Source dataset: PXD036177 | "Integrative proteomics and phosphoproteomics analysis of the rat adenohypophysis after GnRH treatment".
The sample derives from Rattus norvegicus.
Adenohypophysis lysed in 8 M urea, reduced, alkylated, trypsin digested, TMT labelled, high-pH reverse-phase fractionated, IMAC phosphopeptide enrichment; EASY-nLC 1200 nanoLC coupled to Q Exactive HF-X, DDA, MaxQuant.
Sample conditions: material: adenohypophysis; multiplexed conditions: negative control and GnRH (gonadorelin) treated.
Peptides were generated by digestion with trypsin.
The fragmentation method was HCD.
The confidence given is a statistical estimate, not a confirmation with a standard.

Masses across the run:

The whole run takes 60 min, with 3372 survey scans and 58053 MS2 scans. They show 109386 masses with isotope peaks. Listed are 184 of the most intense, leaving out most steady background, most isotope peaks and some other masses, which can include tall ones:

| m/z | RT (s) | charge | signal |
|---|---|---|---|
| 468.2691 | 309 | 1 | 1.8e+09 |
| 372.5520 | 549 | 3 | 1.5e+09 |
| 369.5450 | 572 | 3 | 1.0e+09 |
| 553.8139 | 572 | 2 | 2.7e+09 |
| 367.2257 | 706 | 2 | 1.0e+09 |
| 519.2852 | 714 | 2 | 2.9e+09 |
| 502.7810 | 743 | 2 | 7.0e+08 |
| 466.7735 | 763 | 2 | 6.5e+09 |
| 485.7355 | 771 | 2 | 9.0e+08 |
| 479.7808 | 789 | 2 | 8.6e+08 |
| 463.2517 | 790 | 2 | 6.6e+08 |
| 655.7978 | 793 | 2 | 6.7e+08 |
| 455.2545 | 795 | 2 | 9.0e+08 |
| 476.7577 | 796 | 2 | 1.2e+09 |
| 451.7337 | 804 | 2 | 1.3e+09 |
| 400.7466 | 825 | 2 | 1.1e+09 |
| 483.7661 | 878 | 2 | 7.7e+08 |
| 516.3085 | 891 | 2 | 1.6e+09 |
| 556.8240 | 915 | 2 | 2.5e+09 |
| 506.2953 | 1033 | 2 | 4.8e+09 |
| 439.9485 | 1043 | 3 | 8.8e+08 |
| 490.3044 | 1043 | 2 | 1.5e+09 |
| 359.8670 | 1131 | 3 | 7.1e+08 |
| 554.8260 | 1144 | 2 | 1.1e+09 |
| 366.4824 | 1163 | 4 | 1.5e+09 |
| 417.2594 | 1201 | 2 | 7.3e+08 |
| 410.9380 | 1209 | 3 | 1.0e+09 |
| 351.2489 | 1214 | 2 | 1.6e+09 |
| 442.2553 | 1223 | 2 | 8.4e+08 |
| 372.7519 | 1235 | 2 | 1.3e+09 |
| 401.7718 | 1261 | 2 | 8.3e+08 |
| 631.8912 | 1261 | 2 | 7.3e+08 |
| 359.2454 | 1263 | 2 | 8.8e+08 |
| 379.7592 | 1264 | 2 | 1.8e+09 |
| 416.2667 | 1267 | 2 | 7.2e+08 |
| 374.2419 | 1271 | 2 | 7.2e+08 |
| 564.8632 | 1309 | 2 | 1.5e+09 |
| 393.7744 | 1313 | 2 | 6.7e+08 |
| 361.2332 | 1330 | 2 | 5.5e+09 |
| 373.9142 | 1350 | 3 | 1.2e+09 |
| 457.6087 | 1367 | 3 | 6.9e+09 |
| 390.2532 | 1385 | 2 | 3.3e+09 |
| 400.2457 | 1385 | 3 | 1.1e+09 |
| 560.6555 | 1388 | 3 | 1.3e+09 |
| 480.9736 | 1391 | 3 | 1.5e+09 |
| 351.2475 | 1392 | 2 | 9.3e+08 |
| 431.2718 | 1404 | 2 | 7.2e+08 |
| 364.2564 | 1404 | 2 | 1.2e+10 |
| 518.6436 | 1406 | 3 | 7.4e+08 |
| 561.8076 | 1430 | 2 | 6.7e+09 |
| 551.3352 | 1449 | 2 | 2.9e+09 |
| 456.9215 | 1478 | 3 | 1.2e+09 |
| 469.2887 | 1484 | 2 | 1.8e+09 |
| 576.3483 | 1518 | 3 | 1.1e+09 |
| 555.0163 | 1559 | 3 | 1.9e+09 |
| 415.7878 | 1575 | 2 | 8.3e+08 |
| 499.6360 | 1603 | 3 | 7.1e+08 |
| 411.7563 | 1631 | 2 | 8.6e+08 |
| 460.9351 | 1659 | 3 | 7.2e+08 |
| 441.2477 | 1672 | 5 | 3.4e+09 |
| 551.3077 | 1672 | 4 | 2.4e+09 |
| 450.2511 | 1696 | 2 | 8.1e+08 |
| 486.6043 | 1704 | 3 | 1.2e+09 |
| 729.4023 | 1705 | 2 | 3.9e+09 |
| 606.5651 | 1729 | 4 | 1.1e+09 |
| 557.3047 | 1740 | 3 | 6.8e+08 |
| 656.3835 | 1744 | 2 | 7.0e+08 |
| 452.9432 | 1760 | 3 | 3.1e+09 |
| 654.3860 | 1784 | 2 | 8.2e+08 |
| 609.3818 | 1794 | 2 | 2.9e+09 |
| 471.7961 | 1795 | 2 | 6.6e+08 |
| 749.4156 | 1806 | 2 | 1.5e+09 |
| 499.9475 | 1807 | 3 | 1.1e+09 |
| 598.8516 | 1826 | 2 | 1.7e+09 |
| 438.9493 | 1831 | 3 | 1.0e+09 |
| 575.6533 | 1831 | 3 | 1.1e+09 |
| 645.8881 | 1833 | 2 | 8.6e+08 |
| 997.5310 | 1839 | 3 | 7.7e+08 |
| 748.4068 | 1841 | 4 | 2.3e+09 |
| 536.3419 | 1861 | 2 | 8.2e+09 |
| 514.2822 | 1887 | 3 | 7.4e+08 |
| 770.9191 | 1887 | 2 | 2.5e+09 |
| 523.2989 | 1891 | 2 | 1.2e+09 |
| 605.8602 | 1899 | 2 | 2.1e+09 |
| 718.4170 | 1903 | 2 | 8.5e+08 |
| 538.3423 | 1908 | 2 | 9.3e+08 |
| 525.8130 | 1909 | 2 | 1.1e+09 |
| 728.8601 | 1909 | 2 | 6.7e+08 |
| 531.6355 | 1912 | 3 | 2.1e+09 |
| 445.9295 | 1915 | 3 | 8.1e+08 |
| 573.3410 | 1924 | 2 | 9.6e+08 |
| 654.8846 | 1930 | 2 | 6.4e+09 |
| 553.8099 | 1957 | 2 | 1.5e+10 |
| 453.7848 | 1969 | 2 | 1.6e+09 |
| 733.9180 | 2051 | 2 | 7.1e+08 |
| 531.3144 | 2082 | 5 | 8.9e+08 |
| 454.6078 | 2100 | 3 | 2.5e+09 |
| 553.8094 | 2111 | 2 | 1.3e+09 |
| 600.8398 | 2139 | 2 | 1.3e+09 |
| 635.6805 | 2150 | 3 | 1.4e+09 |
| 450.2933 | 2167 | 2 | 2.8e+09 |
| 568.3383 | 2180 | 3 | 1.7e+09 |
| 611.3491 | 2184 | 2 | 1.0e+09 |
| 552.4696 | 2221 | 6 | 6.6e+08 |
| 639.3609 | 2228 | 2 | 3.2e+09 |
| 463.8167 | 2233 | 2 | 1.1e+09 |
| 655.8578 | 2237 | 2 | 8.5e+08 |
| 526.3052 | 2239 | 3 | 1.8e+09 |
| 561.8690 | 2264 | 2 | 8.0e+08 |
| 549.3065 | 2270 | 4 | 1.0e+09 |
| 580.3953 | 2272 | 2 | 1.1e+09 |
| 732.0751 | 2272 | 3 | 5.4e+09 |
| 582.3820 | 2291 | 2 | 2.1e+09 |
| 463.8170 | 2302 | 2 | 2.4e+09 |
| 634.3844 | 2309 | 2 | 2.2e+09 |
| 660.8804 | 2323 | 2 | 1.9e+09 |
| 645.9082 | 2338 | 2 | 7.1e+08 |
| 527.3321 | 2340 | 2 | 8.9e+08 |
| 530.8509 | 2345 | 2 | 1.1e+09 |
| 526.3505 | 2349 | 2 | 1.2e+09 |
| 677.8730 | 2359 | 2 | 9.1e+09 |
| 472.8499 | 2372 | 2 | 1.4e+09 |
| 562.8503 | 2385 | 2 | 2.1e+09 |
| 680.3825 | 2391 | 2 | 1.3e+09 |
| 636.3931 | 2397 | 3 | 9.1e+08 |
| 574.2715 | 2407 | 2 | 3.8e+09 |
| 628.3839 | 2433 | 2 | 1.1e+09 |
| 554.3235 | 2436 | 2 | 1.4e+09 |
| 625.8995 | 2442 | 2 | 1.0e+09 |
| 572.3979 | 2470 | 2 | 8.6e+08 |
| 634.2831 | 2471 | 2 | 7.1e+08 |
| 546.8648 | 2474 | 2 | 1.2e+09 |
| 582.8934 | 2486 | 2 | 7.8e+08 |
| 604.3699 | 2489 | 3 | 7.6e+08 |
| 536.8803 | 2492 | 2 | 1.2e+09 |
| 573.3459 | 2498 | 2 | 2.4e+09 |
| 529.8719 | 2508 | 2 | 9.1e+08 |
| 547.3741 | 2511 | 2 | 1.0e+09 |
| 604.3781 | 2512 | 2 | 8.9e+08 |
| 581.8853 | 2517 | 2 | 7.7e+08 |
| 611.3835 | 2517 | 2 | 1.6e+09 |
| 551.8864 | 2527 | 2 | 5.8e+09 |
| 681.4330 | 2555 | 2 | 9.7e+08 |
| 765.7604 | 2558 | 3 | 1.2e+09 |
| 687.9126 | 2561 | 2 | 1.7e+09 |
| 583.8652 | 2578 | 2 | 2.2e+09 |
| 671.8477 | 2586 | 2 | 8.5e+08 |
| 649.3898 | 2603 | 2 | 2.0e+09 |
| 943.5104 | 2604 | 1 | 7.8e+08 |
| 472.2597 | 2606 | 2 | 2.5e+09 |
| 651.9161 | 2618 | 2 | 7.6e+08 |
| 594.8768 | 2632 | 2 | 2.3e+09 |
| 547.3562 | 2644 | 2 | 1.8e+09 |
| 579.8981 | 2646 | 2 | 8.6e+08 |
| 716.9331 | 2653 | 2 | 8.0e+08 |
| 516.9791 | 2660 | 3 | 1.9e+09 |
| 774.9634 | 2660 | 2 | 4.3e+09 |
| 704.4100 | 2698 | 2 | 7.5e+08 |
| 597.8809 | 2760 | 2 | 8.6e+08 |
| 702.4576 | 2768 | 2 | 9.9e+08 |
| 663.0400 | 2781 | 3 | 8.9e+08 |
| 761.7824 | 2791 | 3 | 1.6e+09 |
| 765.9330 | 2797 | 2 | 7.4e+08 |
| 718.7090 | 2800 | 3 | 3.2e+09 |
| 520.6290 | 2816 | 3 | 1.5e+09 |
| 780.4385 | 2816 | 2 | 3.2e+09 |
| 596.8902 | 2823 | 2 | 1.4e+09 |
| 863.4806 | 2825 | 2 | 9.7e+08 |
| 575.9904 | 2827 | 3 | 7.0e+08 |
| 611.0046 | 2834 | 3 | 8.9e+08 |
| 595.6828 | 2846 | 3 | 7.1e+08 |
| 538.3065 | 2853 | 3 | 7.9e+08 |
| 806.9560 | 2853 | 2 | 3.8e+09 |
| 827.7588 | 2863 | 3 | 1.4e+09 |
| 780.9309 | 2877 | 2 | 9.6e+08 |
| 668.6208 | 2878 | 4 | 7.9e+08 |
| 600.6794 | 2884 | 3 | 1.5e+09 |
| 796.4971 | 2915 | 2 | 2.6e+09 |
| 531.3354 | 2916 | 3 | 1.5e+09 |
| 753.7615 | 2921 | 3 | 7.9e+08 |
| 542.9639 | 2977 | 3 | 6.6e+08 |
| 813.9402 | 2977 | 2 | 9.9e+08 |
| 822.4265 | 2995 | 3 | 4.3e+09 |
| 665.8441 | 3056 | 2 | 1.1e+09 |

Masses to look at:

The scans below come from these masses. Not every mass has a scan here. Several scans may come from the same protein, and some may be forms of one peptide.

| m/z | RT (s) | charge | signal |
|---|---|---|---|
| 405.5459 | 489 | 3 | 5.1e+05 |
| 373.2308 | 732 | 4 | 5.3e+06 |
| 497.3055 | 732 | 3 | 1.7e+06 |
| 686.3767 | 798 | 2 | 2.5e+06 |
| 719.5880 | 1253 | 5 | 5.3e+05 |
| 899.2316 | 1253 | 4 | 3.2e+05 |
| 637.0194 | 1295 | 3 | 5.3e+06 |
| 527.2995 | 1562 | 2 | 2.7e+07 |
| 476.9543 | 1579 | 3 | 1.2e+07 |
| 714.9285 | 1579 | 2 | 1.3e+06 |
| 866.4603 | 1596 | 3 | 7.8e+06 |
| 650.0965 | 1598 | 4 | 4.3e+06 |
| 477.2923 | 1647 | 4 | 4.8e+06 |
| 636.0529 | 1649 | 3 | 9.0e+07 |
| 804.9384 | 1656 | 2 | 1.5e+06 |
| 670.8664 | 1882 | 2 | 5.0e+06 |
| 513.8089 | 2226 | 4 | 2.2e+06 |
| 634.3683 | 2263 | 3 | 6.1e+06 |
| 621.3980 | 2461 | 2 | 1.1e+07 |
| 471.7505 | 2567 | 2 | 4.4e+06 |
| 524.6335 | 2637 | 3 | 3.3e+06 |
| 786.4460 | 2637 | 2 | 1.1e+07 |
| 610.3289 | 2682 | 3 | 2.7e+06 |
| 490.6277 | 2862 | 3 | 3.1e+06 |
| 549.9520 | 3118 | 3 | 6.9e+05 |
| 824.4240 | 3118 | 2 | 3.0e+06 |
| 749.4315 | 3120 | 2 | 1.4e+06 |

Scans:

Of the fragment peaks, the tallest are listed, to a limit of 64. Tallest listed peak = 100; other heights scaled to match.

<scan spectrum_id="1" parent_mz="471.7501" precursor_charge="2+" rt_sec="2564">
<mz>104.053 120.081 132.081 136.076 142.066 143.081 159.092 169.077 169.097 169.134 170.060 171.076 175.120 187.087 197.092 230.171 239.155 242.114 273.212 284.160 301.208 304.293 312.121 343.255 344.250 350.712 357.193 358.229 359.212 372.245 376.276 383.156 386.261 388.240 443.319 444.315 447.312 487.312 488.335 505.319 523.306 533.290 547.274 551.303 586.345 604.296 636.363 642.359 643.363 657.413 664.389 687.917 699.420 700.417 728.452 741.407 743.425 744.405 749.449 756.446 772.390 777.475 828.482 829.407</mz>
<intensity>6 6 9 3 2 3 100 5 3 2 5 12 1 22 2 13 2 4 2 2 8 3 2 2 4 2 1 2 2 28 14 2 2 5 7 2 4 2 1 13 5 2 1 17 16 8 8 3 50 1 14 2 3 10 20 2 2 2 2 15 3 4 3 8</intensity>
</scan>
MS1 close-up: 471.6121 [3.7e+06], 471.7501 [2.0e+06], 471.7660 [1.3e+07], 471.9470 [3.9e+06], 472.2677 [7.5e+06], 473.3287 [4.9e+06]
Top candidate: not identified

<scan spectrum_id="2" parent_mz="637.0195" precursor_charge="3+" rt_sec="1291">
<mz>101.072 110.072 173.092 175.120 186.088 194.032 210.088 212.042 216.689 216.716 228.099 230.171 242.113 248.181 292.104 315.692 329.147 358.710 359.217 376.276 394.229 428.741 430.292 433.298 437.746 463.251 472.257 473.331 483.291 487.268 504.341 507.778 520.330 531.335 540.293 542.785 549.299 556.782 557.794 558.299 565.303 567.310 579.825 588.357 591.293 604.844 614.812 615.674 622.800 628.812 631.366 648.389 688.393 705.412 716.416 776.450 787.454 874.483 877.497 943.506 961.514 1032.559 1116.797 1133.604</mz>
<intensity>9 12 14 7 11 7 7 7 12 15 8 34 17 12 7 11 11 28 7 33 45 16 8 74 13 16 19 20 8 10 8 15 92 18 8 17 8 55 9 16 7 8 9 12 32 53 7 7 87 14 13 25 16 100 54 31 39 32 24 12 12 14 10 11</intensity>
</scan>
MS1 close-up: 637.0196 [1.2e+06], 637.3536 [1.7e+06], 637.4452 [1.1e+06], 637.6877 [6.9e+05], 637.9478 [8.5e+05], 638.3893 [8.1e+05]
Top candidate: unassigned

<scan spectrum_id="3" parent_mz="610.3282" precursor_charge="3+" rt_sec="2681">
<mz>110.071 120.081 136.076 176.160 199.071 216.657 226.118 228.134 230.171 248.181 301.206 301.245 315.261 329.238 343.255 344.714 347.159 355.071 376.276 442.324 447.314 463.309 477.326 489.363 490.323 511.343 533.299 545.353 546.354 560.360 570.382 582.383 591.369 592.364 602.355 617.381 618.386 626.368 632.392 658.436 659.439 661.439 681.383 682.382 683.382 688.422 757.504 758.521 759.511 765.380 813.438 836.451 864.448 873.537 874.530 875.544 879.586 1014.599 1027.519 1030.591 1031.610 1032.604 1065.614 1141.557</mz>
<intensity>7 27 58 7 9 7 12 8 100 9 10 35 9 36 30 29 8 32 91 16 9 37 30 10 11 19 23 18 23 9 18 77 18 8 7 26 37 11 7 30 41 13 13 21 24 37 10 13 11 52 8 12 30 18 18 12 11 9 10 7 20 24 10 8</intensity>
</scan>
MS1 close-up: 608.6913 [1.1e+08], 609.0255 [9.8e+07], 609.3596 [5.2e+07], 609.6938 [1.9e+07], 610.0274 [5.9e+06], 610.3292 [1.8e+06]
Top candidate: (tmt)-LFC(cam)DVYNPQSK(tmt)
Match confidence: 0.99
Runners-up: none
From: CXXC-type zinc finger protein 1 (Cxxc1, F7EKZ5)
Fragment matches:
m/z 230.171: intact tag
m/z 376.276: y1
m/z 136.076: imm Y
m/z 765.380: b4
m/z 688.422: y4
m/z 463.309: y2
m/z 864.448: b5
m/z 343.255: b1
m/z 344.714: y4^2+
m/z 120.081: imm F
m/z 591.369: y3
m/z 836.451: a5
m/z 490.323: b2
m/z 1027.519: b6
m/z 315.261: a1
m/z 1141.557: b7

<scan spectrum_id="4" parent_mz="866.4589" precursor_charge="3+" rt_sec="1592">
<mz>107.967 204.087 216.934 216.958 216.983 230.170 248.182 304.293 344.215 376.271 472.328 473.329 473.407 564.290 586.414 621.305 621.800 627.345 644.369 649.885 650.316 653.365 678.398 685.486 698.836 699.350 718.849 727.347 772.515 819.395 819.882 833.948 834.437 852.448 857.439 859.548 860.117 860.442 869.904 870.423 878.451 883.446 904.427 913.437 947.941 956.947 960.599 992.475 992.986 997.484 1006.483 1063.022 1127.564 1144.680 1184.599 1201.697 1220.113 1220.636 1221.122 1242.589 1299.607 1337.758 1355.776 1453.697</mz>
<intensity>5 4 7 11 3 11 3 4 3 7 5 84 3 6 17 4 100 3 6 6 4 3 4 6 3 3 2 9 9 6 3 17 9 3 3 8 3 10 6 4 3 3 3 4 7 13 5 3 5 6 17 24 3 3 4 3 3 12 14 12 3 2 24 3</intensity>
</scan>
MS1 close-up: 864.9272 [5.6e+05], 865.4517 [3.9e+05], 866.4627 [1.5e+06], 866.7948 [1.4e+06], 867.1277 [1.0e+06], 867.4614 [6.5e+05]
Top candidate: (tmt)-NSGRPQEEDGPGPSTSSVIPK(tmt)
Match confidence: 0.99
Runners-up: none
From: Selenoprotein S (Selenos, Q8VHV8)
Fragment matches:
m/z 621.800: b9^2+
m/z 473.329: y2
m/z 1355.776: y12
m/z 1063.022: b19^2+
m/z 1006.483: b18^2+
m/z 586.414: y3
m/z 956.947: b17^2+
m/z 1242.589: b9
m/z 230.170: intact tag
m/z 860.442: parent-H2O^3+
m/z 727.347: b12^2+
m/z 772.515: y5
m/z 859.548: y6
m/z 947.941: b17-H2O^2+
m/z 376.271: y1
m/z 819.395: b14^2+
m/z 869.904: b15^2+
m/z 644.369: b4
m/z 997.484: b18-H2O^2+
m/z 685.486: y4
m/z 649.885: y11^2+
m/z 564.290: b8^2+
m/z 960.599: y7
m/z 650.316: b10^2+
m/z 678.398: y12^2+
m/z 913.437: b16^2+
m/z 698.836: b11^2+
m/z 1201.697: y10
m/z 627.345: b4-NH3
m/z 1144.680: y9
m/z 852.448: b6-NH3
m/z 1299.607: b10
m/z 904.427: b16-H2O^2+
m/z 344.215: b1
m/z 1453.697: b12
m/z 1127.564: b8
m/z 1337.758: y12-H2O

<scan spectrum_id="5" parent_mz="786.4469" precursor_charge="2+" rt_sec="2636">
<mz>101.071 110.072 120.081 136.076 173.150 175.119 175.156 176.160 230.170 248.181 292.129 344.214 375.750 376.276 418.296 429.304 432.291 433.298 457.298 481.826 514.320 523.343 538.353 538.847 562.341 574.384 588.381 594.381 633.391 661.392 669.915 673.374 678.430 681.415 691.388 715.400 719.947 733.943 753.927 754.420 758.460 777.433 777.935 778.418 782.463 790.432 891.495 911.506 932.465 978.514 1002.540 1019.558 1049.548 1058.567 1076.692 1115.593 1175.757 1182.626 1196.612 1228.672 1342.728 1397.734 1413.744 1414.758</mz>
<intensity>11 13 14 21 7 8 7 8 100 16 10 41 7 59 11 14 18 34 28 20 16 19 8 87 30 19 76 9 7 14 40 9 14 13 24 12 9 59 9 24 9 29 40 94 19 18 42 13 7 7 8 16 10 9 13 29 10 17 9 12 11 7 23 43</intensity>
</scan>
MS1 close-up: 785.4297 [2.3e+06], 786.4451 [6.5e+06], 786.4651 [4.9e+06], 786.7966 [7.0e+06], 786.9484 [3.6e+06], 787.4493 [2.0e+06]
Top candidate: (tmt)-NLGFETSAFK(tmt)
Match confidence: 0.99
Runners-up: none
From: Phosphatidylinositol 4-kinase beta (Pi4kb, O08561)
Fragment matches:
m/z 230.170: intact tag
m/z 376.276: y1
m/z 344.214: b1
m/z 777.935: parent-NH3^2+
m/z 1115.593: y8
m/z 777.433: parent-H2O^2+
m/z 457.298: b2
m/z 523.343: y2
m/z 782.463: y5
m/z 790.432: b5
m/z 514.320: b3
m/z 120.081: imm F
m/z 661.392: b4
m/z 429.304: a2
m/z 681.415: y4
m/z 911.506: y6
m/z 1228.672: y9
m/z 1049.548: b8
m/z 1058.567: y7
m/z 1196.612: b9
m/z 594.381: y3
m/z 978.514: b7
m/z 633.391: a4

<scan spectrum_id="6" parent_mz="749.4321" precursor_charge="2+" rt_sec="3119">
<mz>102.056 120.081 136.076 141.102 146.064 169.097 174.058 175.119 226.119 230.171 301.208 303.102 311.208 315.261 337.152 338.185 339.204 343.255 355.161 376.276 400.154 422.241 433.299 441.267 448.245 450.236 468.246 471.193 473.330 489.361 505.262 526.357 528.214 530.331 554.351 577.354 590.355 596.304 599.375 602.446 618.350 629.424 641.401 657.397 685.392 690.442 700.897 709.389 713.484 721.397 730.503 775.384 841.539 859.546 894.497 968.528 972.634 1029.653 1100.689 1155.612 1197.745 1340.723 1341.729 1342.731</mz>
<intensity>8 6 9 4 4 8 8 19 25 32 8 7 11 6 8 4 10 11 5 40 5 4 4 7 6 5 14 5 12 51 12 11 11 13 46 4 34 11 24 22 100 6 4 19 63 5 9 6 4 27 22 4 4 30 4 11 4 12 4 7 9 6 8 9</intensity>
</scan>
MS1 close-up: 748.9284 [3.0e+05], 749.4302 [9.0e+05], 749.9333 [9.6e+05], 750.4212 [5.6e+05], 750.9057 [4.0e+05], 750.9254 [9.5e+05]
Top candidate: (tmt)-IYAIYDLIER
Match confidence: 0.60
Runners-up: none
From: Arf-GAP with GTPase, ANK repeat and PH domain-containing protein 3 (Agap3, A0A0G2K2D4), if the peptide is right
Fragment matches:
m/z 230.171: intact tag
m/z 175.119: y1
m/z 530.331: y4
m/z 343.255: b1
m/z 968.528: b6
m/z 136.076: imm Y
m/z 102.056: imm E
m/z 1155.612: y9
m/z 315.261: a1
m/z 690.442: b4
m/z 577.354: b3

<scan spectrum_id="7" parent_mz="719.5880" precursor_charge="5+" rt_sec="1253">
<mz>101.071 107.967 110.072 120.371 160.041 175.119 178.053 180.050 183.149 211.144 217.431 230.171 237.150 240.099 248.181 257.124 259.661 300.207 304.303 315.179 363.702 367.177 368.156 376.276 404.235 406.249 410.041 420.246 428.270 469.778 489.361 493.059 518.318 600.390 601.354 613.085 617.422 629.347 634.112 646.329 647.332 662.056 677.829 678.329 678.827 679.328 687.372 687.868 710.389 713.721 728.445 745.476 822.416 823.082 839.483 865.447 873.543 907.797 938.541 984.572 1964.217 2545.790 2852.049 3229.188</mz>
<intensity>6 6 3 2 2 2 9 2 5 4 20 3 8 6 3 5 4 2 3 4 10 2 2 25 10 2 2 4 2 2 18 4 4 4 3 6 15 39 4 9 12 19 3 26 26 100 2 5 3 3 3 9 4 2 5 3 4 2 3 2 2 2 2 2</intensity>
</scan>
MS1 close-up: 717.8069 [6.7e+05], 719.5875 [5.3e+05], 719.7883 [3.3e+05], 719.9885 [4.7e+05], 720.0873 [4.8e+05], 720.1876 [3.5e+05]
Top candidate: (tmt)-SSPQPLVATPSQHHQQQQQQQQQQQIK(tmt)
Match confidence: 0.90
Runners-up: none
From: CXXC-type zinc finger protein 1 (Cxxc1, F7EKZ5)
Fragment matches:
m/z 629.347: b4
m/z 376.276: y1
m/z 489.361: y2
m/z 617.422: y3
m/z 404.235: b2
m/z 745.476: y4
m/z 101.071: imm Q
m/z 839.483: b6
m/z 600.390: y3-NH3
m/z 822.416: b20^3+
m/z 873.543: y5
m/z 230.171: intact tag
m/z 601.354: a4
m/z 110.072: imm H
m/z 938.541: b7
m/z 728.445: y4-NH3
m/z 907.797: b22^3+
m/z 984.572: y6-NH3

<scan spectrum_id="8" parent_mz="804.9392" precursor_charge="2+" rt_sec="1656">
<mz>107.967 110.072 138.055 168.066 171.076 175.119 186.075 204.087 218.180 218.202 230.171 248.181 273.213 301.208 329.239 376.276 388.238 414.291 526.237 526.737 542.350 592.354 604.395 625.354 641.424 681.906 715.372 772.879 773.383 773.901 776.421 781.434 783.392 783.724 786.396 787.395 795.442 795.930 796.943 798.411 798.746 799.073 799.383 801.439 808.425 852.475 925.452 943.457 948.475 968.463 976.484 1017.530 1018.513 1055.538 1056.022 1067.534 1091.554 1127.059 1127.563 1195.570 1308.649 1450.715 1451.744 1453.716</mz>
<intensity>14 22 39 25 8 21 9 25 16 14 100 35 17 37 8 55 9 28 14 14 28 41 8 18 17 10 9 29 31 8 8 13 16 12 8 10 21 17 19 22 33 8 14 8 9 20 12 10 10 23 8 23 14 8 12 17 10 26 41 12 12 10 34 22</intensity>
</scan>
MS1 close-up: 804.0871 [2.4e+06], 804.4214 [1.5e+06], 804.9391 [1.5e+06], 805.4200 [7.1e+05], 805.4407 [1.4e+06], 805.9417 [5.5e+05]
Top candidate: (tmt)-AIQVC(cam)TDSEK(tmt)
Match confidence: 0.99
Runners-up: none
From: GRAM domain containing 1B (Gramd1b, A0ABK0LIC7)
Fragment matches:
m/z 230.171: intact tag
m/z 376.276: y1
m/z 592.354: y3
m/z 301.208: b1
m/z 542.350: b3
m/z 414.291: b2
m/z 1017.530: b7
m/z 968.463: y6
m/z 1067.534: y7
m/z 273.213: a1
m/z 795.930: parent-H2O^2+
m/z 641.424: b4
m/z 1308.649: y9
m/z 1195.570: y8
m/z 808.425: y5
m/z 801.439: b5

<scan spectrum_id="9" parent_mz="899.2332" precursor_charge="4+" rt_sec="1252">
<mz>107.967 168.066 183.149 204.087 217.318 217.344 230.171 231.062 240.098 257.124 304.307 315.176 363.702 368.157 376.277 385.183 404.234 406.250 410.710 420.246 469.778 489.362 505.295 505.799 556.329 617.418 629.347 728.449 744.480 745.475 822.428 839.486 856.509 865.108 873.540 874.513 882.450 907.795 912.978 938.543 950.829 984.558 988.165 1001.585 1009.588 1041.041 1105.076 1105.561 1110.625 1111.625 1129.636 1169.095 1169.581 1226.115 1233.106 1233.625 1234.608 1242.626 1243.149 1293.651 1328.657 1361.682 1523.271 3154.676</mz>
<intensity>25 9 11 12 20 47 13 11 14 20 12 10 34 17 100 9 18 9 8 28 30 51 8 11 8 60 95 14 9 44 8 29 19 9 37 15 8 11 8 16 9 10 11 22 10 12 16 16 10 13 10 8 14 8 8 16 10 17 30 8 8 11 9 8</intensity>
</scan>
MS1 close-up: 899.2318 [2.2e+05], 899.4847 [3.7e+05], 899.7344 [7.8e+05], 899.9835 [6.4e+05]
The same neutral mass as scan 7, in a different charge state and at about the same time. Shared peaks include that scan's b7, b20^3+, b22^3+, y1, y2, y3, y4 and y5.
Top candidate: (tmt)-SSPQPLVATPSQHHQQQQQQQQQQQIK(tmt)
Match confidence: 0.99
Runners-up: none
From: CXXC-type zinc finger protein 1 (Cxxc1, F7EKZ5)
Fragment matches:
m/z 376.277: y1
m/z 629.347: b4
m/z 617.418: y3
m/z 489.362: y2
m/z 745.475: y4
m/z 873.540: y5
m/z 839.486: b6
m/z 1001.585: y6
m/z 257.124: int. QQ
m/z 856.509: y5-NH3
m/z 404.234: b2
m/z 1242.626: y18^2+
m/z 1105.076: b18^2+
m/z 1233.625: y18-H2O^2+
m/z 938.543: b7
m/z 728.449: y4-NH3
m/z 1111.625: b9 13C
m/z 230.171: intact tag
m/z 1041.041: b17^2+
m/z 907.795: b22^3+
m/z 984.558: y6-NH3
m/z 1129.636: y7
m/z 1009.588: b8
m/z 1110.625: b9
m/z 865.108: b21^3+
m/z 385.183: int. QQQ
m/z 1328.657: y20^2+
m/z 822.428: b20^3+
m/z 1169.095: b19^2+
m/z 912.978: b15^2+
m/z 1233.106: b20^2+

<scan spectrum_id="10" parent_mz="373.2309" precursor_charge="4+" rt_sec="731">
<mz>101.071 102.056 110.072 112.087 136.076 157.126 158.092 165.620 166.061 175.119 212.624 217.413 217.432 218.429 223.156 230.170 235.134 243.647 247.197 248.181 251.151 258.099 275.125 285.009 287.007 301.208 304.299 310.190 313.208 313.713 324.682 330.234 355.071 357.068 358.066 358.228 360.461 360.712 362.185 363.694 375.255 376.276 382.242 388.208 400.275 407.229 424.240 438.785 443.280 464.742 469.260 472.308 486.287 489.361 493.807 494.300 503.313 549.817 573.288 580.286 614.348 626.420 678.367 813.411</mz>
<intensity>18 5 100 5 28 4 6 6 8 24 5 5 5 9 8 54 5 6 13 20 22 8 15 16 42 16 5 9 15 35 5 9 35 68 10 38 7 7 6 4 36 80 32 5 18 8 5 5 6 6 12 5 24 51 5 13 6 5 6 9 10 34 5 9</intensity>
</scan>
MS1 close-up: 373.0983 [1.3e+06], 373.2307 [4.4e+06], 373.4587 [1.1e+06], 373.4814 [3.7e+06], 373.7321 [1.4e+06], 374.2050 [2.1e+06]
Top candidate: (tmt)-QQQIHHIK(tmt)
Match confidence: 0.99
Runners-up: none
From: RCG26835 (rCG_26835, A6HPI6)
Fragment matches:
m/z 110.072: imm H
m/z 376.276: y1
m/z 230.170: intact tag
m/z 489.361: y2
m/z 358.228: b1
m/z 313.713: y3^2+
m/z 626.420: y3
m/z 382.242: y4^2+
m/z 486.287: b2
m/z 251.151: int. IH
m/z 101.071: imm Q
m/z 275.125: int. HH
m/z 494.300: y6-NH3^2+
m/z 469.260: b2-NH3
m/z 614.348: b3
m/z 330.234: a1
m/z 223.156: int. IH-CO
m/z 438.785: y5^2+
m/z 388.208: int. IHH

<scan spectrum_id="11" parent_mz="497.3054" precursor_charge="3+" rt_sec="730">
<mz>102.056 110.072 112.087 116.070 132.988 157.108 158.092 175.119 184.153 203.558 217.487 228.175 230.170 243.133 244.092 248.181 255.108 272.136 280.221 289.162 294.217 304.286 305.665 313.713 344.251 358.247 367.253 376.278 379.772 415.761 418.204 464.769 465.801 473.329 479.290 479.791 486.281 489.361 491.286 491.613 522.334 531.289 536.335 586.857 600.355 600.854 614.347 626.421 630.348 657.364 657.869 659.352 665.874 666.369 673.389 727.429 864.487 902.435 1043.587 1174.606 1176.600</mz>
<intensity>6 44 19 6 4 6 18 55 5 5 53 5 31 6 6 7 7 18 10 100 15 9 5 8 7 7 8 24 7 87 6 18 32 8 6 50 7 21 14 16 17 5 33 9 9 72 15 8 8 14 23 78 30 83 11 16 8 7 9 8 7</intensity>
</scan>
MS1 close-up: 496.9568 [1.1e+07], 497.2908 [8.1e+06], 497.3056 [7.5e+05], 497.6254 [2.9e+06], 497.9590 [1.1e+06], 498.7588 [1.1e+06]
Same neutral mass as scan 10, in a different charge state and at about the same time. Recurring here: that scan's b2, b3, y1, y2, y3 and y3^2+.
Top candidate: (tmt)-QQQIHHIK(tmt)
Match confidence: 0.90
Runners-up: none
From: RCG26835 (rCG_26835, A6HPI6)
Fragment matches:
m/z 110.072: imm H
m/z 230.170: intact tag
m/z 376.278: y1
m/z 489.361: y2
m/z 727.429: b4
m/z 614.347: b3
m/z 313.713: y3^2+
m/z 626.421: y3
m/z 864.487: b5
m/z 486.281: b2

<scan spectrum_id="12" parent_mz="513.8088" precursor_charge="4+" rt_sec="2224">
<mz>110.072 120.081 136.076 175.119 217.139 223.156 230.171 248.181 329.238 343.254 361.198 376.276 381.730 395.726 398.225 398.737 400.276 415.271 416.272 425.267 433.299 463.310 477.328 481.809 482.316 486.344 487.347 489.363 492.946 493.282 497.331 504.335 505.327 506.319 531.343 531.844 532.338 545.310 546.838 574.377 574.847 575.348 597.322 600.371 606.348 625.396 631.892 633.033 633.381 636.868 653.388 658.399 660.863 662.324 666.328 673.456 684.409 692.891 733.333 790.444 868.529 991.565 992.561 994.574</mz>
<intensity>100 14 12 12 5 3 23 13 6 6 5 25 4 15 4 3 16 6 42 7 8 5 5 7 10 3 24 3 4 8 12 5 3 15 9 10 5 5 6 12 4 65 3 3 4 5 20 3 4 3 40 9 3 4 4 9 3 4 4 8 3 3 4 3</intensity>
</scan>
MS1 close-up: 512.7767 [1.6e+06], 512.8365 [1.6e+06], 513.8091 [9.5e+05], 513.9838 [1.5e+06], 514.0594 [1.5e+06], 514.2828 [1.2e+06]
Top candidate: (tmt)-LYFHIGETEK(tmt)K(tmt)
Match confidence: 0.99
Runners-up: none
From: Transmembrane emp24 domain-containing protein 9 (Tmed9, Q5I0E7)
Fragment matches:
m/z 110.072: imm H
m/z 575.348: y6^2+
m/z 653.388: b3
m/z 376.276: y1
m/z 230.171: intact tag
m/z 631.892: y7^2+
m/z 506.319: b2
m/z 395.726: b4^2+
m/z 120.081: imm F
m/z 136.076: imm Y
m/z 482.316: y4^2+
m/z 790.444: b4
m/z 343.254: b1
m/z 546.838: y5^2+
m/z 625.396: a3

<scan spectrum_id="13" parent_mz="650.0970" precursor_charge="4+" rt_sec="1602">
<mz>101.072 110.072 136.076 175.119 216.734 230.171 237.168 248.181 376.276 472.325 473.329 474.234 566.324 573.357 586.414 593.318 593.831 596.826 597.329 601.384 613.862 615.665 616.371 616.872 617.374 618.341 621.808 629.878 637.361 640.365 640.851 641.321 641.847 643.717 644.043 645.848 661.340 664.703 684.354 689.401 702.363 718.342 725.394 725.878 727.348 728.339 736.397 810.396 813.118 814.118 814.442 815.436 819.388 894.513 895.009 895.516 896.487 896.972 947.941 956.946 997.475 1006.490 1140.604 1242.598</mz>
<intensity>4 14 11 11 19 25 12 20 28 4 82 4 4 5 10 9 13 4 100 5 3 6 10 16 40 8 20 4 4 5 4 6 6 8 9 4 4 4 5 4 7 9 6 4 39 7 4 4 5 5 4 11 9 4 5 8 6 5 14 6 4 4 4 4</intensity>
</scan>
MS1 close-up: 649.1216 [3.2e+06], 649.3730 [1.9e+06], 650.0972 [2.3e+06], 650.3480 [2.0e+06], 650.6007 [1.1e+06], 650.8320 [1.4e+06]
Same neutral mass as scan 4, at another charge and at about the same time. The peaks in common include that scan's b9, b12^2+, b14^2+, b17^2+, b18^2+, y1, y2 and y3.
Top candidate: (tmt)-NSGRPQEEDGPGPSTSSVIPK(tmt)
Match confidence: 0.90
Runners-up: none
From: Selenoprotein S (Selenos, Q8VHV8)
Fragment matches:
m/z 473.329: y2
m/z 727.348: b12^2+
m/z 376.276: y1
m/z 230.171: intact tag
m/z 947.941: b17-H2O^2+
m/z 237.168: y2^2+
m/z 586.414: y3
m/z 819.388: b14^2+
m/z 718.342: b12-H2O^2+
m/z 956.946: b17^2+
m/z 1006.490: b18^2+
m/z 1242.598: b9
m/z 997.475: b18-H2O^2+
m/z 101.072: imm Q

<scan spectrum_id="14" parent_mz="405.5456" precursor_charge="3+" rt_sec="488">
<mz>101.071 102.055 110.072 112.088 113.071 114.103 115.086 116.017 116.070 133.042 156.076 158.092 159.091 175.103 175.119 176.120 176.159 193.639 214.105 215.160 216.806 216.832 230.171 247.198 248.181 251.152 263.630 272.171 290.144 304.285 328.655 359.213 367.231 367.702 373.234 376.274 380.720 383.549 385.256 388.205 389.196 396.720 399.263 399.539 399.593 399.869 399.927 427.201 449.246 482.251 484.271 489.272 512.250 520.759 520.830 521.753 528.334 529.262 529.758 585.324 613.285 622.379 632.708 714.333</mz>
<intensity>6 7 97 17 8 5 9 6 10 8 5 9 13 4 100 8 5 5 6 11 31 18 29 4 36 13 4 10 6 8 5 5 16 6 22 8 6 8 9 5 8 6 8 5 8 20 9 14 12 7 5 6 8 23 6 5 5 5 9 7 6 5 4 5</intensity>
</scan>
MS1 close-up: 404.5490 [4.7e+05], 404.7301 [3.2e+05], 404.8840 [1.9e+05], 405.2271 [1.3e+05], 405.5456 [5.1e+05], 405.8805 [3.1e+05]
Top candidate: (tmt)-RDTWHDR
Match confidence: 0.99
Runners-up: none
From: Nuclear RNA export factor 1 (Nxf1, O88984)
Fragment matches:
m/z 175.119: y1
m/z 110.072: imm H
m/z 230.171: intact tag
m/z 520.759: b6^2+
m/z 399.869: parent-NH3^3+
m/z 112.088: imm R-NH3
m/z 427.201: y3
m/z 251.152: b2^2+
m/z 159.091: imm W
m/z 158.092: y1-NH3
m/z 512.250: b6-NH3^2+
m/z 585.324: b3-NH3
m/z 214.105: y3^2+
m/z 613.285: y4
m/z 290.144: y2
m/z 714.333: y5
m/z 484.271: b2-NH3
m/z 399.539: parent-H2O^3+
m/z 193.639: b1^2+

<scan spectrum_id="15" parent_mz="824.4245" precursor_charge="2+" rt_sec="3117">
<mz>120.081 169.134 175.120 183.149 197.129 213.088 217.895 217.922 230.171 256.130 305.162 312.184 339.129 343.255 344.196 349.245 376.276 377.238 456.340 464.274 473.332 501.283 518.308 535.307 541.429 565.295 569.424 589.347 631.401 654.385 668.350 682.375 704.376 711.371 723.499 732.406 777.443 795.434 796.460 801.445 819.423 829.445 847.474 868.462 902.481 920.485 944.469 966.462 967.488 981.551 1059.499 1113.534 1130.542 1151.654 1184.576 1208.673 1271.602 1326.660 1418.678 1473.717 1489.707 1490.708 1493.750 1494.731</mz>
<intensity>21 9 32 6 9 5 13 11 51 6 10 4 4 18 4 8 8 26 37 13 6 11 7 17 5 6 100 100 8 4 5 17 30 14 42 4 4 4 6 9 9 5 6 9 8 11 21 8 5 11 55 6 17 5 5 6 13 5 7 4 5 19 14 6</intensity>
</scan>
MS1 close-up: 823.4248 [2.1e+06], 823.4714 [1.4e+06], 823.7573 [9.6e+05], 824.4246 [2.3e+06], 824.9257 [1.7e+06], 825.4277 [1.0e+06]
Top candidate: (tmt)-FSAFFDDAPVFR
Match confidence: 0.99
Runners-up: none
From: Pre-mRNA-splicing factor ATP-dependent RNA helicase DHX16 (Dhx16, A0A9K3Y7B8)
Fragment matches:
m/z 589.347: y5
m/z 1059.499: b7
m/z 230.171: intact tag
m/z 175.120: y1
m/z 704.376: y6
m/z 377.238: b1
m/z 944.469: b6
m/z 120.081: imm F
m/z 682.375: b4
m/z 1130.542: b8
m/z 535.307: b3
m/z 464.274: b2
m/z 1271.602: y11
m/z 501.283: y4-NH3
m/z 305.162: y2-NH3
m/z 169.134: int. PV-CO
m/z 197.129: int. PV
m/z 801.445: a5
m/z 349.245: a1
m/z 966.462: y8
m/z 518.308: y4
m/z 1113.534: y9
m/z 1184.576: y10
m/z 829.445: b5
m/z 1326.660: b10
m/z 1473.717: b11
m/z 344.196: int. PVF
m/z 654.385: a4

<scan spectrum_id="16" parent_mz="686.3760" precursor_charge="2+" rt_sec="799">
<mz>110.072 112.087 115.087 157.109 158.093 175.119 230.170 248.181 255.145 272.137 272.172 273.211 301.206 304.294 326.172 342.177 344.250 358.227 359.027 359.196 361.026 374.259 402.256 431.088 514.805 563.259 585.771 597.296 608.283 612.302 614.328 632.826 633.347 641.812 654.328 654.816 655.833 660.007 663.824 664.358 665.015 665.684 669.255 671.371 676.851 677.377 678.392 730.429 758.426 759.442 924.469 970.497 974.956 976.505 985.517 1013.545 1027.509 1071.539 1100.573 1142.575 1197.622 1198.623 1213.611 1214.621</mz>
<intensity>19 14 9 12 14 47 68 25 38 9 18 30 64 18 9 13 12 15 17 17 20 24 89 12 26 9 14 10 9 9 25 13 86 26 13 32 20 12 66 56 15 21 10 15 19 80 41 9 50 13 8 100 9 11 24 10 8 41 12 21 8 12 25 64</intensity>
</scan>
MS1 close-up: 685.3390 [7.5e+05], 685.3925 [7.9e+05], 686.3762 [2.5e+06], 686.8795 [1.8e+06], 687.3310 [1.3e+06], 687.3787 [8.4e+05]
Top candidate: (tmt)-ATPSTAPGTSPR
Match confidence: 0.99
Runners-up: none
From: Arf-GAP with GTPase, ANK repeat and PH domain-containing protein 3 (Agap3, A0A0G2K2D4)
Fragment matches:
m/z 970.497: y10
m/z 402.256: b2
m/z 677.377: parent-H2O^2+
m/z 230.170: intact tag
m/z 301.206: b1
m/z 758.426: b6
m/z 175.119: y1
m/z 1071.539: y11
m/z 255.145: y2-NH3
m/z 273.211: a1
m/z 614.328: y6
m/z 374.259: a2
m/z 272.172: y2
m/z 112.087: imm R-NH3
m/z 158.093: y1-NH3
m/z 342.177: y3-NH3
m/z 157.109: y1-H2O
m/z 1100.573: b10
m/z 1198.623: b11 13C
m/z 597.296: y6-NH3
m/z 1013.545: b9
m/z 730.429: a6
m/z 1197.622: b11

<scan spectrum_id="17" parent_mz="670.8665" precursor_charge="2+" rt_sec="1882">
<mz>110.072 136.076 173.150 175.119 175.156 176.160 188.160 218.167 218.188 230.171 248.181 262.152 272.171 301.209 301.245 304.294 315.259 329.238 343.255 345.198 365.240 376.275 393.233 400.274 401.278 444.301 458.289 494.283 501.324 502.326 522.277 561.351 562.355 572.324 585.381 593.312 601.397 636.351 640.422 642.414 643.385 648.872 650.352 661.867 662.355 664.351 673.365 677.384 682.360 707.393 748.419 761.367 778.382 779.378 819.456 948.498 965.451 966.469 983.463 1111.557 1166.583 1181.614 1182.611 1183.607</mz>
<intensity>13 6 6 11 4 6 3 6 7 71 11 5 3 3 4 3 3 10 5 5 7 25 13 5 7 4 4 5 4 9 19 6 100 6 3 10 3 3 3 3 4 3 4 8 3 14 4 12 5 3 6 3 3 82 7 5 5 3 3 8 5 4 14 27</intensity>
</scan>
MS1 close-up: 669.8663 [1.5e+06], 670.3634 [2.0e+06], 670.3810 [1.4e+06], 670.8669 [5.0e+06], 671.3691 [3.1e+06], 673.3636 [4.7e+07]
Top candidate: (tmt)-YEAAN(deam)WK(tmt)
Match confidence: 0.99
Runners-up: none
From: Proteasome subunit alpha type-6 (Psma6, P60901)
Fragment matches:
m/z 562.355: y2
m/z 779.378: b5
m/z 230.171: intact tag
m/z 376.275: y1
m/z 522.277: b2
m/z 664.351: b4
m/z 393.233: b1
m/z 677.384: y3
m/z 593.312: b3
m/z 661.867: parent-H2O^2+
m/z 365.240: a1
m/z 819.456: y5
m/z 136.076: imm Y
m/z 748.419: y4
m/z 965.451: b6
m/z 494.283: a2
m/z 948.498: y6
m/z 662.355: parent-NH3^2+
m/z 761.367: b5-H2O
m/z 636.351: a4

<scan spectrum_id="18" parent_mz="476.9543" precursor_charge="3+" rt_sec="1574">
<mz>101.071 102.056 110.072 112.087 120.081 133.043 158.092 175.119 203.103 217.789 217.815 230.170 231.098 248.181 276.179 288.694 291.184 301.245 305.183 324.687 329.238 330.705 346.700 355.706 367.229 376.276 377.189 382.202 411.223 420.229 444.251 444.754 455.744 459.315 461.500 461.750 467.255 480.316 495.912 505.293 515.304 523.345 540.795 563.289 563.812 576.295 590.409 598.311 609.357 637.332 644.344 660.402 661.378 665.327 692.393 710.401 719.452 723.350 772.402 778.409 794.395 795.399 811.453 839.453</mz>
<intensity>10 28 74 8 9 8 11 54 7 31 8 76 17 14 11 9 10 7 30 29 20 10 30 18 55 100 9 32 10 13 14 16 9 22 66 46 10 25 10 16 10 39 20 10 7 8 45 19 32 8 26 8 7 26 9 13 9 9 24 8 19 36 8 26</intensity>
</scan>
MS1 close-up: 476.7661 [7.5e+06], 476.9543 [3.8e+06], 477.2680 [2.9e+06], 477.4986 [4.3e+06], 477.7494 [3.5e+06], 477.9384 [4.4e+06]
Top candidate: (tmt)-HLETELTK(tmt)
Match confidence: 0.99
Runners-up: none
From: GRAM domain containing 1B (Gramd1b, A0ABK0LIC7)
Fragment matches:
m/z 376.276: y1
m/z 230.170: intact tag
m/z 110.072: imm H
m/z 367.229: b1
m/z 590.409: y3
m/z 609.357: b3
m/z 346.700: b4-H2O^2+
m/z 305.183: b3^2+
m/z 102.056: imm E
m/z 839.453: b5
m/z 480.316: b2
m/z 459.315: y2-H2O
m/z 355.706: b4^2+
m/z 420.229: b5^2+
m/z 710.401: b4
m/z 411.223: b5-H2O^2+
m/z 719.452: y4
m/z 692.393: b4-H2O
m/z 811.453: a5

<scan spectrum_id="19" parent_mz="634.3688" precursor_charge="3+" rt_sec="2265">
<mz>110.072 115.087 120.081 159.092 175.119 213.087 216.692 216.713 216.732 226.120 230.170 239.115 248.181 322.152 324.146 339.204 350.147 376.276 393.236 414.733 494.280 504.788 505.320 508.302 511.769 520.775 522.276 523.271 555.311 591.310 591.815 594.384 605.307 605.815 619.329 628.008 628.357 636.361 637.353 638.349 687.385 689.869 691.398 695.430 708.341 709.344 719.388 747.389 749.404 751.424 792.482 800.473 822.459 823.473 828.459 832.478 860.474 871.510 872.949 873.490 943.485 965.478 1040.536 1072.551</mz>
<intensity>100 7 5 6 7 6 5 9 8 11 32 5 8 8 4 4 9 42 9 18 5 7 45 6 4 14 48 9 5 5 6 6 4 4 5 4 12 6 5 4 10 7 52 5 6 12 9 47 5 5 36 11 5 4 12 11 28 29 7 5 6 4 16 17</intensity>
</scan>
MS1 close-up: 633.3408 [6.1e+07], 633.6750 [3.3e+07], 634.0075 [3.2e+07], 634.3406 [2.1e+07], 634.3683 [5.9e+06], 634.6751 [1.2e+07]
Top candidate: (tmt)-LSEQLAHTPTAFK(tmt)
Match confidence: 0.99
Runners-up: none
From: Phosphatidylinositol 4-kinase beta (Pi4kb, O08561)
Fragment matches:
m/z 110.072: imm H
m/z 376.276: y1
m/z 792.482: y5
m/z 230.170: intact tag
m/z 871.510: b6
m/z 800.473: b5
m/z 687.385: b4
m/z 504.788: b7^2+
m/z 594.384: y3
m/z 555.311: b8^2+
m/z 695.430: y4
m/z 120.081: imm F

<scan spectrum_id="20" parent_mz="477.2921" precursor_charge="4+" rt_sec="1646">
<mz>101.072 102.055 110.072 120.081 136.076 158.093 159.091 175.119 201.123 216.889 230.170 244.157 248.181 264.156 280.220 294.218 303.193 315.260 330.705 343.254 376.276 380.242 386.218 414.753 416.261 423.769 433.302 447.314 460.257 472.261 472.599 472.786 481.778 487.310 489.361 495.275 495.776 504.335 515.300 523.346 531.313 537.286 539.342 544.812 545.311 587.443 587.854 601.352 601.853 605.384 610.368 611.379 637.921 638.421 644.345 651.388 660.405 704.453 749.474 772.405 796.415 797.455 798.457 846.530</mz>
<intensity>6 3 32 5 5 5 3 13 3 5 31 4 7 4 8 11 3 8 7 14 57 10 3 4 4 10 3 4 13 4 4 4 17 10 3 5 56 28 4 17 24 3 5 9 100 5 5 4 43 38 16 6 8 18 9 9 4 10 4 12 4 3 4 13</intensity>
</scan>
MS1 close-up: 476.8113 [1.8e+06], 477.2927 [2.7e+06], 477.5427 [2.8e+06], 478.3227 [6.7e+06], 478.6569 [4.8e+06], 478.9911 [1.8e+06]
Top candidate: (tmt)-GK(tmt)DC(cam)AVIVTQK(tmt)
Match confidence: 0.99
Runners-up: none
From: Proteasome subunit alpha type-6 (Psma6, P60901)
Fragment matches:
m/z 545.311: b6^2+
m/z 376.276: y1
m/z 495.776: b5^2+
m/z 601.853: b7^2+
m/z 605.384: y3
m/z 230.170: intact tag
m/z 504.335: y2
m/z 460.257: b4^2+
m/z 704.453: y4
m/z 487.310: y2-NH3
m/z 380.242: b3^2+
m/z 651.388: b8^2+
m/z 101.072: imm Q
m/z 244.157: y2-NH3^2+
m/z 472.786: parent-H2O^4+
m/z 201.123: int. VT
m/z 303.193: y3^2+

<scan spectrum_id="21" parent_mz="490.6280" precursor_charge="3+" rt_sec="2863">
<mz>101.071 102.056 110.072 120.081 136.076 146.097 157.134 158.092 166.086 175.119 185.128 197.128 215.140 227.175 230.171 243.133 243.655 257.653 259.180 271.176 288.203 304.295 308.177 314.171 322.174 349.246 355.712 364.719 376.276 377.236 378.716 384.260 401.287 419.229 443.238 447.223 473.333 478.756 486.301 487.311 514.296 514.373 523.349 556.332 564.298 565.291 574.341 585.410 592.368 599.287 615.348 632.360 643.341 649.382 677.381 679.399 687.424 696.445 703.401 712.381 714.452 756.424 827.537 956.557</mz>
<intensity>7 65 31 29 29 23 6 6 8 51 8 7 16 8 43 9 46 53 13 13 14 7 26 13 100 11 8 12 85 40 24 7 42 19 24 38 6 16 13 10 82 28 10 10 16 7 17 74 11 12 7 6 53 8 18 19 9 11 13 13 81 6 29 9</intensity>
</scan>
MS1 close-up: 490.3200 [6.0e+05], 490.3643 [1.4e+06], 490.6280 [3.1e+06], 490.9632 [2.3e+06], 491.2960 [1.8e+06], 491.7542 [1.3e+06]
Top candidate: (tmt)-FHELEAIILR
Match confidence: 0.99
Runners-up: none
From: CXXC-type zinc finger protein 1 (Cxxc1, F7EKZ5)
Fragment matches:
m/z 322.174: b3^2+
m/z 514.296: b2
m/z 714.452: y6
m/z 585.410: y5
m/z 102.056: imm E
m/z 643.341: b3
m/z 257.653: b2^2+
m/z 175.119: y1
m/z 230.171: intact tag
m/z 401.287: y3
m/z 377.236: b1
m/z 110.072: imm H
m/z 827.537: y7
m/z 120.081: imm F
m/z 514.373: y4
m/z 443.238: b5^2+
m/z 378.716: b4^2+
m/z 215.140: int. EL-CO
m/z 478.756: b6^2+
m/z 288.203: y2
m/z 486.301: a2
m/z 271.176: y2-NH3
m/z 314.171: int. LEA
m/z 696.445: y6-H2O
m/z 349.246: a1
m/z 243.133: int. EL
m/z 227.175: int. II
m/z 185.128: int. AI
m/z 384.260: y3-NH3
m/z 615.348: a3
m/z 158.092: y1-NH3
m/z 756.424: b4
m/z 157.134: int. AI-CO

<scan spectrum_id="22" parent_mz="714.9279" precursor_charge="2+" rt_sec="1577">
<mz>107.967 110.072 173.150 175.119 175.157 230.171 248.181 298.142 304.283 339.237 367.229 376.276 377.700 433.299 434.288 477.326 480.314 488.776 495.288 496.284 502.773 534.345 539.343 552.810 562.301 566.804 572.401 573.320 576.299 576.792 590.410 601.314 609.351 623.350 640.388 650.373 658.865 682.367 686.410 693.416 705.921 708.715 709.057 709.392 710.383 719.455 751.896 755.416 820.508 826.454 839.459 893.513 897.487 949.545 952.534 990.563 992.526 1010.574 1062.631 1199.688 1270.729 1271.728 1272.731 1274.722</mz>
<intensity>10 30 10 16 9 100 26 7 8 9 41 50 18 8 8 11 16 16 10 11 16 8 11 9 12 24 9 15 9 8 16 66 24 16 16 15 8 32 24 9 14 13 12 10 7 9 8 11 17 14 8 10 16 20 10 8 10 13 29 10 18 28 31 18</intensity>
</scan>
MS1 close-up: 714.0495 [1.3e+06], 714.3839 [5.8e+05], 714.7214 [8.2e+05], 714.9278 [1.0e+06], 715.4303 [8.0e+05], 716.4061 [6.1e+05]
Same neutral mass as scan 18, in a different charge state and at about the same time. Recurring here: that scan's b1, b2, b3, b5, y1, y3 and y4.
Top candidate: (tmt)-HLETELTK(tmt)
Match confidence: 0.99
Runners-up: none
From: GRAM domain containing 1B (Gramd1b, A0ABK0LIC7)
Fragment matches:
m/z 230.171: intact tag
m/z 376.276: y1
m/z 367.229: b1
m/z 110.072: imm H
m/z 1062.631: y7
m/z 609.351: b3
m/z 949.545: y6
m/z 820.508: y5
m/z 480.314: b2
m/z 590.410: y3
m/z 705.921: parent-H2O^2+
m/z 477.326: y2
m/z 952.534: b6
m/z 572.401: y3-H2O
m/z 339.237: a1
m/z 719.455: y4
m/z 839.459: b5

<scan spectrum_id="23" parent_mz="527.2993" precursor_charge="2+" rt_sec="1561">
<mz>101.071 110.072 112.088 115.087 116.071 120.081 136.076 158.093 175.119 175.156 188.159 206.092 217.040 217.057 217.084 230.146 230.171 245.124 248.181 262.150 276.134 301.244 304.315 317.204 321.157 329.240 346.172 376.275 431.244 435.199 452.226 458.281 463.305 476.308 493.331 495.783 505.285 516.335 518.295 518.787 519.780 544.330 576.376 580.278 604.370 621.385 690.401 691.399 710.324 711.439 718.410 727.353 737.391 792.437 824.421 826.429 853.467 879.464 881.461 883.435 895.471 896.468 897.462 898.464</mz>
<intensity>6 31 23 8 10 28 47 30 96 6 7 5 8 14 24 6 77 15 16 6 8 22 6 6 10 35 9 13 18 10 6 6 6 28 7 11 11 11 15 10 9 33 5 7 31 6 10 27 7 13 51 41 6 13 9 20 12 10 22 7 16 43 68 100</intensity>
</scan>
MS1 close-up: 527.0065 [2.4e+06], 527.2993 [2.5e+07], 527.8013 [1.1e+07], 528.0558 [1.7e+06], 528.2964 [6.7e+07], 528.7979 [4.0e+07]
Top candidate: (tmt)-SNIFTSR
Match confidence: 0.65
Runners-up: (tmt)-SNLFTSR, 0.35
From: Arf-GAP with GTPase, ANK repeat and PH domain-containing protein 3 (Agap3, A0A0G2K2D4)
Fragment matches under the best match:
m/z 175.119: y1
m/z 230.171: intact tag
m/z 544.330: b3
m/z 158.093: y1-NH3
m/z 120.081: imm F
m/z 691.399: b4
m/z 112.088: imm R-NH3
m/z 431.244: b2
m/z 518.295: parent-H2O^2+
m/z 245.124: y2-NH3
m/z 792.437: b5
m/z 516.335: a3
m/z 518.787: parent-NH3^2+
m/z 879.464: b6
m/z 346.172: y3-NH3
m/z 737.391: y6
m/z 317.204: b1
m/z 262.150: y2

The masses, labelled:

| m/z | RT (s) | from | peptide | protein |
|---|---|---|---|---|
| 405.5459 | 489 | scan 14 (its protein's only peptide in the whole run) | (tmt)-RDTWHDR | Nxf1 (rests on one peptide) |
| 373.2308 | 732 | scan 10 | (tmt)-QQQIHHIK(tmt) | RCG26835 (A6HPI6) |
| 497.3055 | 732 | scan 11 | (tmt)-QQQIHHIK(tmt) | RCG26835 (A6HPI6) |
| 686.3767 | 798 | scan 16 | (tmt)-ATPSTAPGTSPR | Agap3 |
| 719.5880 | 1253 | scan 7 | (tmt)-SSPQPLVATPSQHHQQQQQQQQQQQIK(tmt) | Cxxc1 |
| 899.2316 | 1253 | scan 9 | (tmt)-SSPQPLVATPSQHHQQQQQQQQQQQIK(tmt) | Cxxc1 |
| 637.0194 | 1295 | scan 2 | unknown | - |
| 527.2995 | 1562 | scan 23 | (tmt)-SNIFTSR (I or L uncertain) | Agap3 |
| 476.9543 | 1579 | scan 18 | (tmt)-HLETELTK(tmt) | Gramd1b |
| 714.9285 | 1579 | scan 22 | (tmt)-HLETELTK(tmt) | Gramd1b |
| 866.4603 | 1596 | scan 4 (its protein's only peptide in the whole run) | (tmt)-NSGRPQEEDGPGPSTSSVIPK(tmt) | Selenos (rests on one peptide) |
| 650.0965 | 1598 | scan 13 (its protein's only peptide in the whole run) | (tmt)-NSGRPQEEDGPGPSTSSVIPK(tmt) | Selenos (rests on one peptide) |
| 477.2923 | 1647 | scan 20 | (tmt)-GK(tmt)DC(cam)AVIVTQK(tmt) | Psma6 |
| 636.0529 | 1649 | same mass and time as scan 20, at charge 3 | (tmt)-GK(tmt)DC(cam)AVIVTQK(tmt) | Psma6 |
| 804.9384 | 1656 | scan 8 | (tmt)-AIQVC(cam)TDSEK(tmt) | Gramd1b |
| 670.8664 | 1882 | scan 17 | (tmt)-YEAAN(deam)WK(tmt) | Psma6 |
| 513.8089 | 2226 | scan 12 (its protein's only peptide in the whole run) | (tmt)-LYFHIGETEK(tmt)K(tmt) | Tmed9 (rests on one peptide) |
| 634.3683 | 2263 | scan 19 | (tmt)-LSEQLAHTPTAFK(tmt) | Pi4kb |
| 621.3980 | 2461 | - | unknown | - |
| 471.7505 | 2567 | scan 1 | unknown | - |
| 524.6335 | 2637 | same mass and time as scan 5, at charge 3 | (tmt)-NLGFETSAFK(tmt) | Pi4kb |
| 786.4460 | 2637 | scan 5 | (tmt)-NLGFETSAFK(tmt) | Pi4kb |
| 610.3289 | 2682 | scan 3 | (tmt)-LFC(cam)DVYNPQSK(tmt) | Cxxc1 |
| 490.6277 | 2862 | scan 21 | (tmt)-FHELEAIILR | Cxxc1 |
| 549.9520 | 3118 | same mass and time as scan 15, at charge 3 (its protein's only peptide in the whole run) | (tmt)-FSAFFDDAPVFR | Dhx16 (rests on one peptide) |
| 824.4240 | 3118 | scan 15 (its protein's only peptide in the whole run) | (tmt)-FSAFFDDAPVFR | Dhx16 (rests on one peptide) |
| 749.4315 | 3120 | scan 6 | (tmt)-IYAIYDLIER (uncertain) | Agap3, if the peptide is right |

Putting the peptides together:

- Scans 3, 7, 9 and 21: 3 peptides of CXXC-type zinc finger protein 1 (Cxxc1, F7EKZ5). These scans cover residues 142-168, 459-468 and 537-547 of its 664 residues.
- Scans 5 and 19: 2 peptides of Phosphatidylinositol 4-kinase beta (Pi4kb, O08561). These scans cover residues 510-522 and 700-709 of its 816 residues.
- Scans 8, 18 and 22: 2 peptides of GRAM domain containing 1B (Gramd1b, A0ABK0LIC7). These scans cover residues 315-324 and 674-681 of its 882 residues.
- Scans 16 and 23: 2 peptides of Arf-GAP with GTPase, ANK repeat and PH domain-containing protein 3 (Agap3, A0A0G2K2D4). These scans cover residues 371-377 and 469-480 of its 909 residues. Scan 6 may belong here too.
- Scans 17 and 20: 2 peptides of Proteasome subunit alpha type-6 (Psma6, P60901). These scans cover residues 44-54 and 96-102 of its 246 residues.